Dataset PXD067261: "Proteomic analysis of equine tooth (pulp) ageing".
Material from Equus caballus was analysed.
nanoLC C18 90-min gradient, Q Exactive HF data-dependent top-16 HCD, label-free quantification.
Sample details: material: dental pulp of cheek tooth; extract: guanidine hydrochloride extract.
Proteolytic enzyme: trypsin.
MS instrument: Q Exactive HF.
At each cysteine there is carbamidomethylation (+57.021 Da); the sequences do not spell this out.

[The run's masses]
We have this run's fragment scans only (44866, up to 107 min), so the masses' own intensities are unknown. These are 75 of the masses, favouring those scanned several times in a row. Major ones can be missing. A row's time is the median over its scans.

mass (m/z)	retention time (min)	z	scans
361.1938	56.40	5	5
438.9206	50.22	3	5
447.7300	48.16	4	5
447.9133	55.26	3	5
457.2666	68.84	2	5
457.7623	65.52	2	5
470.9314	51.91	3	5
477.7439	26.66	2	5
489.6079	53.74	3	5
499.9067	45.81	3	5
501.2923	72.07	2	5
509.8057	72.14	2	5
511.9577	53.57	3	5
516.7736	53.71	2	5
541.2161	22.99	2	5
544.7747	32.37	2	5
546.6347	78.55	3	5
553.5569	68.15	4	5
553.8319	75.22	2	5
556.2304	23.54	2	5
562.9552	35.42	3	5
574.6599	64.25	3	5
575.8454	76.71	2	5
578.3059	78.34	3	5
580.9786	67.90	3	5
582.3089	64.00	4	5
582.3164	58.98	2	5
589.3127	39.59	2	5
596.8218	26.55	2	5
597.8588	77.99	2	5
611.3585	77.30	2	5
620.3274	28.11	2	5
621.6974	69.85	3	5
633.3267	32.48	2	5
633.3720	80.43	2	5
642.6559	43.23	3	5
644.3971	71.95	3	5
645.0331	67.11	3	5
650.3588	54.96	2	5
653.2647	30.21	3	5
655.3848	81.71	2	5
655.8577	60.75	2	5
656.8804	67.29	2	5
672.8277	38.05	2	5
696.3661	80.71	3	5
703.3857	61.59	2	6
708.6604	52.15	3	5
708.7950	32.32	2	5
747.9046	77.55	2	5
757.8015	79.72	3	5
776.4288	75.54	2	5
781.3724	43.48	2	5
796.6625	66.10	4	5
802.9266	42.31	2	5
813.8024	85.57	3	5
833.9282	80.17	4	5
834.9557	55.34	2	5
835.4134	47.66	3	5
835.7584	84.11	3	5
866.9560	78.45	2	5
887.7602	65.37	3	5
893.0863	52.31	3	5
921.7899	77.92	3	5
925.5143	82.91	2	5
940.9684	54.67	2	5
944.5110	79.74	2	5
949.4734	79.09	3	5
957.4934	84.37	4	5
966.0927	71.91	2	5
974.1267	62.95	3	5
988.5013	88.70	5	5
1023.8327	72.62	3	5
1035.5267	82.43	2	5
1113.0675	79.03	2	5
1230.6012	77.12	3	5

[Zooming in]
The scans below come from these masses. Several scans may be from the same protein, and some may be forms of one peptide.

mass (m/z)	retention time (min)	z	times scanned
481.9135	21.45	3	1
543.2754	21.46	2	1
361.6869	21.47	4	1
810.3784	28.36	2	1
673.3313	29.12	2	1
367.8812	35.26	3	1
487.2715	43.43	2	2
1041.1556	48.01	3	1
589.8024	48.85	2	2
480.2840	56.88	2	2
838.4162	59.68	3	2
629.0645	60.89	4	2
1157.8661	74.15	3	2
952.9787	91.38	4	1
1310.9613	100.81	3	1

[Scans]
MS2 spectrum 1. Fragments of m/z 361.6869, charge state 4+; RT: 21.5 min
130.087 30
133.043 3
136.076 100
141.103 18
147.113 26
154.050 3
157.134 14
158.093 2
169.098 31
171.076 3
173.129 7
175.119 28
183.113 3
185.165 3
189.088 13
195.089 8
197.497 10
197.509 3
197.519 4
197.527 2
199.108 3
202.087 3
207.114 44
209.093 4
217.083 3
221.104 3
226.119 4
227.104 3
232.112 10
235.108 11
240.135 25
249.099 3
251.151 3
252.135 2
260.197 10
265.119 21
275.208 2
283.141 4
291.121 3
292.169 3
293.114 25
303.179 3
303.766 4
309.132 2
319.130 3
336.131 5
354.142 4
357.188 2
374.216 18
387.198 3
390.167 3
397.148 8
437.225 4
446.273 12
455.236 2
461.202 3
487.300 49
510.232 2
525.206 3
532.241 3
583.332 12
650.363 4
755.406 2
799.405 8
Sequences that fit:
1. YEPAAISEHGNKK: 99%
Source protein: Sodium/potassium-transporting ATPase subunit alpha-1 (ATP1A1, P18907)
Explained peaks:
- y1-NH3, 130.087
- imm(Y), 136.076
- y1, 147.113
- PAA internal, 240.135
- a2, 265.119
- y2, 275.208
- y5++, 292.169
- b2, 293.114
- HGN internal, 309.132
- SEH-H2O internal, 336.131
- SEH internal, 354.142
- p-H2O++++, 357.188
- b3, 390.167
- HGNK internal, 437.225
- y4, 446.273
- b4, 461.202
- b5, 532.241
- y5, 583.332
- y7, 799.405

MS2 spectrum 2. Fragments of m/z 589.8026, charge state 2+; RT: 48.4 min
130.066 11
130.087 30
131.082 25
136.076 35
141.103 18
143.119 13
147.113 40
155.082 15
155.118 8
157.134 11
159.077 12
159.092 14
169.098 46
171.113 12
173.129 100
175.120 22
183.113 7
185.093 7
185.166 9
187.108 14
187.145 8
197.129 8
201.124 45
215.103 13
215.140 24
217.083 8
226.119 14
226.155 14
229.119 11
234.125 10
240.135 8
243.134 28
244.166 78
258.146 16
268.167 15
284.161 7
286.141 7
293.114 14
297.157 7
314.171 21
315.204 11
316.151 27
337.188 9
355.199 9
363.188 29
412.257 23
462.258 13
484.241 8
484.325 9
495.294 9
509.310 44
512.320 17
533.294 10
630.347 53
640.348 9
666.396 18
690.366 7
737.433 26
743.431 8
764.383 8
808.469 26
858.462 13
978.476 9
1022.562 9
Sequences that fit:
1. SLDVYELDPK: 99%
Source protein: Acid ceramidase (ASAH1, F7BXK6)
Explained peaks:
- y1-NH3, 130.087
- imm(Y), 136.076
- y1, 147.113
- a2, 173.129
- b2-H2O, 183.113
- b2, 201.124
- y2-H2O, 226.155
- y2, 244.166
- b3, 316.151
- y6, 764.383
- y8, 978.476
Probably mixed in: KGVNLPGAAVDLPAVSEK (3+, m/z 589.00): y3 363.188, y4 462.258, b5 512.320, y5 533.294, y6 630.347, b7 666.396, b8 737.433, y7 743.431, b9 808.469, y8 858.462, b11 1022.562

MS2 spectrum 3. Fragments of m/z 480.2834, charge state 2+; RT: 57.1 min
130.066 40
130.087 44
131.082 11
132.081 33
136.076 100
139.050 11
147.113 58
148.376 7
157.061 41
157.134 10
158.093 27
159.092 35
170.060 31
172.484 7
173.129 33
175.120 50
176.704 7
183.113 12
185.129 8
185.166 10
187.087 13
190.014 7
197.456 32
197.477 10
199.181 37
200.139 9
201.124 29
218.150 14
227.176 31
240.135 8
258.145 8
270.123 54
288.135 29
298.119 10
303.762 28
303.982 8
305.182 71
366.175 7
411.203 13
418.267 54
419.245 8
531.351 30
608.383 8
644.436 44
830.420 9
Sequences that fit:
1. EWLLLSAK: 99%
Source protein: Glucose-6-phosphate isomerase (GPI, A0A9L0SXU9)
Explained peaks:
- y1-NH3, 130.087
- y1, 147.113
- imm(W), 159.092
- y2-H2O, 200.139
- y2-NH3, 201.124
- y2, 218.150
- a2, 288.135
- b2-H2O, 298.119
- y3, 305.182
- b3-H2O, 411.203
- y4, 418.267
- y5, 531.351
- y6, 644.436

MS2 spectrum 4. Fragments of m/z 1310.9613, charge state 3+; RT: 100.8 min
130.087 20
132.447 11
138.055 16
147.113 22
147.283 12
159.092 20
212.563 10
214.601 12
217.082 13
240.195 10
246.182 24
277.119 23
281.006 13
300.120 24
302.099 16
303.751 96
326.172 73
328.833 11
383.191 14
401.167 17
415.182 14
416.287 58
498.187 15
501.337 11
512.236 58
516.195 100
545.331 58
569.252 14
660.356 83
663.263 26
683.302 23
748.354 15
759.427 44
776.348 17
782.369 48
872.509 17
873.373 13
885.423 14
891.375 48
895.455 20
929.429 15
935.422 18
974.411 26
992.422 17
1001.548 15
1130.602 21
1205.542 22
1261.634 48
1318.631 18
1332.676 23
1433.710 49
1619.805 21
Sequences that fit:
1. EFFPLDGEGNVIPSDTDFLDTWTAMEELVDEGLVK selected as M+2: 99%
Source protein: Aldo-keto reductase family 1 member B1 (AKR1B1, A0A3Q2HCD2)
Explained peaks:
- y1-NH3, 130.087
- y1, 147.113
- imm(W), 159.092
- DT internal, 217.082
- y2, 246.182
- b2, 277.119
- PSD internal, 300.120
- DGE internal, 302.099
- PLD internal, 326.172
- PLDG internal, 383.191
- PSDT internal, 401.167
- LDGE internal, 415.182
- y4, 416.287
- PLDGE internal, 512.236
- PSDTD internal, 516.195
- y5, 545.331
- y6, 660.356
- PSDTDF internal, 663.263
- y7, 759.427
- y8, 872.509
- b8, 935.422
- y9, 1001.548
- y10, 1130.602
- b11, 1205.542
- y11, 1261.634
- b12, 1318.631
- y12, 1332.676
- y13, 1433.710
- y14, 1619.805

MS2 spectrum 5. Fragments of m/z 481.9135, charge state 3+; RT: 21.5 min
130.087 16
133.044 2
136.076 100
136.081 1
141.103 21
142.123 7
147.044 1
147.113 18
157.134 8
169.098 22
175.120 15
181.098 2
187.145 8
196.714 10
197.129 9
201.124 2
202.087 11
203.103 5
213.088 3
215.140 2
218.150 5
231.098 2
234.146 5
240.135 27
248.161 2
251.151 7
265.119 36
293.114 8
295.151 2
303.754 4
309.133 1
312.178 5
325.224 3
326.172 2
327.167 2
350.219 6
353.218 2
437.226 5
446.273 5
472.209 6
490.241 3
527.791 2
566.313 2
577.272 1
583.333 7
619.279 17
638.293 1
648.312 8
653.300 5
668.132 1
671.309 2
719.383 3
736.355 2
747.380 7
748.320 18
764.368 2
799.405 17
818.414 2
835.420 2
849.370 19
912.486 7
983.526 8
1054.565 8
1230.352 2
The same neutral mass as scan 1, in a different charge state and at about the same time. Recurring here: scan 1's b2, y1, y4, y5 and y7.
Sequences that fit:
1. YEPAAISEHGNKK: 99%
Source protein: Sodium/potassium-transporting ATPase subunit alpha-1 (ATP1A1, P18907)
Explained peaks:
- y1-NH3, 130.087
- imm(Y), 136.076
- PA-CO internal, 141.103
- y1, 147.113
- PA internal, 169.098
- IS internal, 201.124
- PAA internal, 240.135
- a2, 265.119
- b2, 293.114
- HGN internal, 309.133
- PAAI internal, 353.218
- HGNK internal, 437.226
- y4, 446.273
- y10++, 527.791
- y5-NH3, 566.313
- y5, 583.333
- y7, 799.405
- y8, 912.486
- y9, 983.526
- y10, 1054.565
Probably mixed in: RAFDSAVAK (2+, m/z 482.77): y2 218.150, b4 490.241, b5 577.272, b6 648.312, b7 747.380, b8 818.414

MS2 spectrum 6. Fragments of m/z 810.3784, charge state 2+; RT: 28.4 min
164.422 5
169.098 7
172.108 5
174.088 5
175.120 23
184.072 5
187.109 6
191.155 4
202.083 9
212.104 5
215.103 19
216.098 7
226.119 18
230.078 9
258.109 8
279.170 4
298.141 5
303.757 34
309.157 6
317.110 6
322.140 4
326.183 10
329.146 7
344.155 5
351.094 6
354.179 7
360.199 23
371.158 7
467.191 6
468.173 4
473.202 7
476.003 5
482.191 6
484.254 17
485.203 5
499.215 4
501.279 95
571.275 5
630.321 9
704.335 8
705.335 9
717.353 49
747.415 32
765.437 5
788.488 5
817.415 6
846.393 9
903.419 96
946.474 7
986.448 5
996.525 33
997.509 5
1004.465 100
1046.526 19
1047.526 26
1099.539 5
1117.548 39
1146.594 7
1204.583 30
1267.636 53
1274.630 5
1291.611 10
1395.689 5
Sequences that fit:
1. VDNSSLTGESEPQTR: 99%
Source protein: Sodium/potassium-transporting ATPase subunit alpha-1 (ATP1A1, P18907)
Explained peaks:
- NS-CO internal, 174.088
- y1, 175.120
- NS-H2O internal, 184.072
- a2, 187.109
- NS internal, 202.083
- b2, 215.103
- PQ internal, 226.119
- DN internal, 230.078
- DNS internal, 317.110
- b3, 329.146
- y4-NH3, 484.254
- b5-H2O, 485.203
- y4, 501.279
- y5, 630.321
- y7, 846.393
- y9-H2O, 986.448
- y9, 1004.465
- y10-H2O, 1099.539
- y10, 1117.548
- y11, 1204.583
- y12, 1291.611
Probably mixed in: TNQEVTQISQEGQR (2+, m/z 809.40): b2 216.098, b3 344.155, y3 360.199, b4 473.202, y6 704.335, y7 817.415, y9 1046.526, y11 1274.630

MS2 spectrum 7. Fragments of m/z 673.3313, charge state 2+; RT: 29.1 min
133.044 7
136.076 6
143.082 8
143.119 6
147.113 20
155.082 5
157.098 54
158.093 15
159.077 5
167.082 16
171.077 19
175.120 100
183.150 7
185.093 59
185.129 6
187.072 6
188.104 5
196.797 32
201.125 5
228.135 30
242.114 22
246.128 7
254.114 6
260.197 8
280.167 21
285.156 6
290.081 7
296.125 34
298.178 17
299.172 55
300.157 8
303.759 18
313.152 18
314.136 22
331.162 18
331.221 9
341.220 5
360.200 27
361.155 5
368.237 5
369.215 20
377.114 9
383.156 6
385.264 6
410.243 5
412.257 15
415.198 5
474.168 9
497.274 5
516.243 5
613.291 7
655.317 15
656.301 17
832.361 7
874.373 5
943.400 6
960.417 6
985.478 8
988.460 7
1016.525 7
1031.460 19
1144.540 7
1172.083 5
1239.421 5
Sequences that fit:
1. SPLAQMEEERR: 90%
Source protein: Septin-7 (K9K3C6)
Explained peaks:
- a2, 157.098
- y1-NH3, 158.093
- b2-H2O, 167.082
- y1, 175.120
- b2, 185.093
- b3-H2O, 280.167
- b3, 298.178
- y2, 331.221
- a4, 341.220
- b4, 369.215
- PLAQ internal, 410.243
- EER internal, 415.198
- b5, 497.274
- y6-NH3, 832.361
- y7-NH3, 960.417
- y8-NH3, 1031.460
- y9-NH3, 1144.540

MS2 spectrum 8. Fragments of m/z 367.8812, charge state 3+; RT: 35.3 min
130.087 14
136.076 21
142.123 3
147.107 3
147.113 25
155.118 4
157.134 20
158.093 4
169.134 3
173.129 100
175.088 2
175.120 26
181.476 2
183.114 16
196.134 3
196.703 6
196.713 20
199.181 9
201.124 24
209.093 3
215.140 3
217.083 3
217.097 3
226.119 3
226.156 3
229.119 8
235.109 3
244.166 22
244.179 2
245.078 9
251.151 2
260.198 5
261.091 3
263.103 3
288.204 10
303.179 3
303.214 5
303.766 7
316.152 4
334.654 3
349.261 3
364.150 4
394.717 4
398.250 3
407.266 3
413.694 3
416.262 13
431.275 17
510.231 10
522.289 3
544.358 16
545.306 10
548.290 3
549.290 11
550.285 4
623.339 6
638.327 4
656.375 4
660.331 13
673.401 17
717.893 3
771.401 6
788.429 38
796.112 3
Sequences that fit:
1. LSLDELQRK: 99%
Source protein: Sodium/potassium-transporting ATPase subunit alpha-1 (ATP1A1, P18907)
Explained peaks:
- y1-NH3, 130.087
- y1, 147.113
- a2, 173.129
- b2-H2O, 183.114
- b2, 201.124
- DE-CO internal, 217.083
- LD internal, 229.119
- DE internal, 245.078
- y2, 303.214
- SLD internal, 316.152
- y6++, 394.717
- LQR internal, 398.250
- y3, 431.275
- y4, 544.358
- y5-NH3, 656.375
- y5, 673.401
- y6-NH3, 771.401
- y6, 788.429

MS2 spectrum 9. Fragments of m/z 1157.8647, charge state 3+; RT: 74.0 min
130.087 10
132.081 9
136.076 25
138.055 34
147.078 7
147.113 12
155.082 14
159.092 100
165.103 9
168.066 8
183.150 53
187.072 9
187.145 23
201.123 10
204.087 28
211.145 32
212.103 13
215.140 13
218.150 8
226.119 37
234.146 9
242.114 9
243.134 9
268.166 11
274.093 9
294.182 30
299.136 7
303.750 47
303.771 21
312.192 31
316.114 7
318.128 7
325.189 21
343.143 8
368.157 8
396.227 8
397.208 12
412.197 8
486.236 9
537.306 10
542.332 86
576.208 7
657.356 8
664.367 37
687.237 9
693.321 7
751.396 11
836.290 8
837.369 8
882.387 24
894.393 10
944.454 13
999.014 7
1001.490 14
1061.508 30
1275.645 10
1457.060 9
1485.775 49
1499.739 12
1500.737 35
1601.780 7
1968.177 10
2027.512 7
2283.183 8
Sequences that fit:
1. FCASGPYVGEDCPQWMVPITISTSEDPNLAK selected as M+2: 55%
2. FCASGPYVGEDCPQ[+0.9840]WMVPITISTSEDPNLAK selected as M+1: 35%
Either deamidation, or the instrument picked a heavier isotope.
Source protein: Aminopeptidase (NPEPPS, A0A5F5PJE0)
Explained peaks (top candidate):
- y1-NH3, 130.087
- imm(Y), 136.076
- y1, 147.113
- imm(W), 159.092
- y2-NH3, 201.123
- y2, 218.150
- SGP internal, 242.114
- PIT-H2O internal, 294.182
- PIT internal, 312.192
- TSE internal, 318.128
- PNL internal, 325.189
- PNLA internal, 396.227
- PQW internal, 412.197
- y5, 542.332
- y6, 657.356
- b8, 882.387
- y10, 1061.508
- y12, 1275.645
- y14, 1485.775

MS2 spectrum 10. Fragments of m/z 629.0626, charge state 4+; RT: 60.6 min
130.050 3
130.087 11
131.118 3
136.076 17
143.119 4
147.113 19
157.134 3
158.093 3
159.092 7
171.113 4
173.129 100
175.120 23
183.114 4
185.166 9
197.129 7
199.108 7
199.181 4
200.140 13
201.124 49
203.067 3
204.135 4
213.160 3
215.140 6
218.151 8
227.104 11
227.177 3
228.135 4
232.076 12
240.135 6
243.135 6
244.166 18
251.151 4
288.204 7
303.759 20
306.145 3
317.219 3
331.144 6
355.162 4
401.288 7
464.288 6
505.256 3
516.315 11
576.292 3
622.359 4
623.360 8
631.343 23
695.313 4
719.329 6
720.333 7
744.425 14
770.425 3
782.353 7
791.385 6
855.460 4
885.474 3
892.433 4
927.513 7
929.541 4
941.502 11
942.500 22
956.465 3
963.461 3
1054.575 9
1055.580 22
Sequences that fit:
1. ACVVHGSDLKDMTPEQLDDILR selected as M+1: 90%
Source protein: Sodium/potassium-transporting ATPase subunit alpha-1 (ATP1A1, P18907)
Explained peaks:
- y1-NH3, 158.093
- y1, 175.120
- b2, 232.076
- y2, 288.204
- b3, 331.144
- y3, 401.288
- y4, 516.315
- y5, 631.343
- y6, 744.425
- y7-NH3, 855.460

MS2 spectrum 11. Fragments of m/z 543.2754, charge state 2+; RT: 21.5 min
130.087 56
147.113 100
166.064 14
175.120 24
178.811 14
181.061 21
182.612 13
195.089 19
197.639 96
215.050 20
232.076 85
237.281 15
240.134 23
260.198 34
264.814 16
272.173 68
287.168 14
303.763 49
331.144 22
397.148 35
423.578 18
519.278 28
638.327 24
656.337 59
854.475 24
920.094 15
Sequences that fit:
1. ACVVHGSDLK: 99%
Source protein: Sodium/potassium-transporting ATPase subunit alpha-1 (ATP1A1, P18907)
Explained peaks:
- y1-NH3, 130.087
- y1, 147.113
- HG internal, 195.089
- b2, 232.076
- y2, 260.198
- b3, 331.144
- HGSD internal, 397.148
- y5, 519.278
- y6-H2O, 638.327
- y6, 656.337
- y8, 854.475

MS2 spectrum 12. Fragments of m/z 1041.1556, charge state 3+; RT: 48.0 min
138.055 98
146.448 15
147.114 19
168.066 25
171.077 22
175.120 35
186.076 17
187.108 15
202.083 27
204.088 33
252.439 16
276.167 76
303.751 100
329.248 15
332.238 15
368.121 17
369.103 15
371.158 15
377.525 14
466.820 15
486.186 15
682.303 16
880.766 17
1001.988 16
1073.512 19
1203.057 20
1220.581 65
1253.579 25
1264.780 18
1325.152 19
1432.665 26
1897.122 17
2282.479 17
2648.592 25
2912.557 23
Sequences that fit:
1. VDNSSLTGESEPQ[+0.9840]TRSPDFTNENPLETR: 80%
Source protein: Sodium/potassium-transporting ATPase subunit alpha-1 (ATP1A1, P18907), if the peptide is right
Explained peaks:
- y1, 175.120
- a2, 187.108
- y2, 276.167
- b5-NH3, 486.186
- y17++, 1001.988
- y9, 1073.512
- y21++, 1203.057
- y10, 1220.581
- y22++, 1253.579
- y12, 1432.665

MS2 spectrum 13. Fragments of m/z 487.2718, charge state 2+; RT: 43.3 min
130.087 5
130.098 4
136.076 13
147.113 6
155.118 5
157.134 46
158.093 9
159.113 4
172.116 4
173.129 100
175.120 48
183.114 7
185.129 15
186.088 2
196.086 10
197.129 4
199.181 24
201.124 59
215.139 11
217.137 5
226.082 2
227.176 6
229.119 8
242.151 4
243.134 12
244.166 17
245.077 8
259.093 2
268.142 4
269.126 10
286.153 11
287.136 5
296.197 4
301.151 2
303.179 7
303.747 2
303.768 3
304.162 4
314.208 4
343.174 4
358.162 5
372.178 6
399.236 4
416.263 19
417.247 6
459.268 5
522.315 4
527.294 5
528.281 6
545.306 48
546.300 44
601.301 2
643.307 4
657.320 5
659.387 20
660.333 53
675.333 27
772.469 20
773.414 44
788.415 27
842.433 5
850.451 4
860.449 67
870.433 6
Against scan 8, this peptide measures about 128.09 Da lighter. Recurring here: scan 8's b2. Moved by the same mass: scan 8's y2 to 175.120 (y1 here), y3 to 303.179 (y2 here), y4 to 416.263 (y3 here), y5 to 545.306 (y4 here), y6 to 660.333 (y5 here).
Sequences that fit:
1. LSLDELQR: 99%
Source protein: Sodium/potassium-transporting ATPase subunit alpha-1 (ATP1A1, P18907)
Explained peaks:
- y1-NH3, 158.093
- a2, 173.129
- y1, 175.120
- b2-H2O, 183.114
- b2, 201.124
- EL-CO internal, 215.139
- LD internal, 229.119
- LQ internal, 242.151
- EL internal, 243.134
- DE internal, 245.077
- y2-NH3, 286.153
- b3-H2O, 296.197
- y2, 303.179
- b3, 314.208
- LDE internal, 358.162
- y3-NH3, 399.236
- y3, 416.263
- y4-H2O, 527.294
- y4-NH3, 528.281
- y4, 545.306
- y5-NH3, 643.307
- y5, 660.333
- y6, 773.414
- y7-H2O, 842.433
- y7, 860.449
Probably mixed in: SLLLSVNAR (2+, m/z 486.80): y4 459.268, y5 546.300, y6 659.387, y7 772.469

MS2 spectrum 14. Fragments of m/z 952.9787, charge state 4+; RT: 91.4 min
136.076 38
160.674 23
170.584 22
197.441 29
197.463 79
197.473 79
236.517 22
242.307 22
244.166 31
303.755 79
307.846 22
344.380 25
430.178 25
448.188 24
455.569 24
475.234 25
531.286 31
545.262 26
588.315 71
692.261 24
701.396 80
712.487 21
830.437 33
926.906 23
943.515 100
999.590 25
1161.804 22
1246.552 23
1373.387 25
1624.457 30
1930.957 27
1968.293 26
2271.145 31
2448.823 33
Sequences that fit:
1. CSSILLN[+0.9840]GKEQPLDEELKDAFQNAYLELGGLGER selected as M+1: 45%
2. CSSILLNGKEQPLDEELKDAFQN[+0.9840]AYLELGGLGER selected as M+1: 10%
Source protein: Sodium/potassium-transporting ATPase subunit alpha-1 (ATP1A1, P18907), if the peptide is right
Explained peaks (top candidate):
- imm(Y), 136.076
- b4-H2O, 430.178
- b4, 448.188
- y5, 531.286
- y6, 588.315
- y7, 701.396
- y8, 830.437
- y9, 943.515

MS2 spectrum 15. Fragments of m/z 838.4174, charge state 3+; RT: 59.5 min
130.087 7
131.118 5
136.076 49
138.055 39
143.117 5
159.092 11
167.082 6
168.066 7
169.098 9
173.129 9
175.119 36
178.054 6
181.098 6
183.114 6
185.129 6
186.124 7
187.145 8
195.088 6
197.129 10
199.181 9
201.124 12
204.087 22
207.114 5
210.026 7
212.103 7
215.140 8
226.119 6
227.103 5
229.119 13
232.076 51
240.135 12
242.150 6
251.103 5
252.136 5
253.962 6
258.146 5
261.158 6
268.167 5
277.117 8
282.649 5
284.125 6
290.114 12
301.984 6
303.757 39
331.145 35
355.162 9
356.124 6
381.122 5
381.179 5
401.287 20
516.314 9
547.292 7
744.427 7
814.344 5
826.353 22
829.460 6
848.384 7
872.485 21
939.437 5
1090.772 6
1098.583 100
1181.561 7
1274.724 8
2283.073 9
Sequences that fit:
1. ACVVHGSDLKDMTPEQLDDILR selected as M+1: 90%
Source protein: Sodium/potassium-transporting ATPase subunit alpha-1 (ATP1A1, P18907)
Explained peaks:
- y1, 175.119
- b2, 232.076
- b3, 331.145
- PEQ internal, 355.162
- y3, 401.287
- y4, 516.314
- y6, 744.427
- b8, 826.353
- y7, 872.485
- b9, 939.437
- y9, 1098.583

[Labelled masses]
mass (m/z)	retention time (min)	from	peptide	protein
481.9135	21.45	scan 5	YEPAAISEHGNKK	ATP1A1
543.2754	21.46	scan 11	ACVVHGSDLK	ATP1A1
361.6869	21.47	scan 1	YEPAAISEHGNKK	ATP1A1
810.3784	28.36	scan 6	VDNSSLTGESEPQTR	ATP1A1
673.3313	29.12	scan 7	SPLAQMEEERR	Septin-7 (K9K3C6)
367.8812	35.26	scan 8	LSLDELQRK	ATP1A1
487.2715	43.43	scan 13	LSLDELQR	ATP1A1
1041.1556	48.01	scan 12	VDNSSLTGESEPQ[+0.9840]TRSPDFTNENPLETR (uncertain)	ATP1A1, if the peptide is right
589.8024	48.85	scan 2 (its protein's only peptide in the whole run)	SLDVYELDPK	ASAH1 (rests on one peptide)
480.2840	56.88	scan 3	EWLLLSAK	GPI
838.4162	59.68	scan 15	ACVVHGSDLKDMTPEQLDDILR selected as M+1	ATP1A1
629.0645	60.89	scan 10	ACVVHGSDLKDMTPEQLDDILR selected as M+1	ATP1A1
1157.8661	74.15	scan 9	FCASGPYVGEDCPQWMVPITISTSEDPNLAK selected as M+2 (uncertain)	NPEPPS
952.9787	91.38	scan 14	CSSILLN[+0.9840]GKEQPLDEELKDAFQNAYLELGGLGER selected as M+1 (only a guess)	ATP1A1, if the peptide is right
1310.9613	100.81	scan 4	EFFPLDGEGNVIPSDTDFLDTWTAMEELVDEGLVK selected as M+2	AKR1B1

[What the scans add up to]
- Scans 1, 5, 6, 8, 10, 11, 13 and 15: 6 peptides of Sodium/potassium-transporting ATPase subunit alpha-1 (ATP1A1, P18907). These scans cover residues 10-22, 44-52, 211-225 and 660-681 of its 1021 residues. Scans 12 and 14 may belong here too.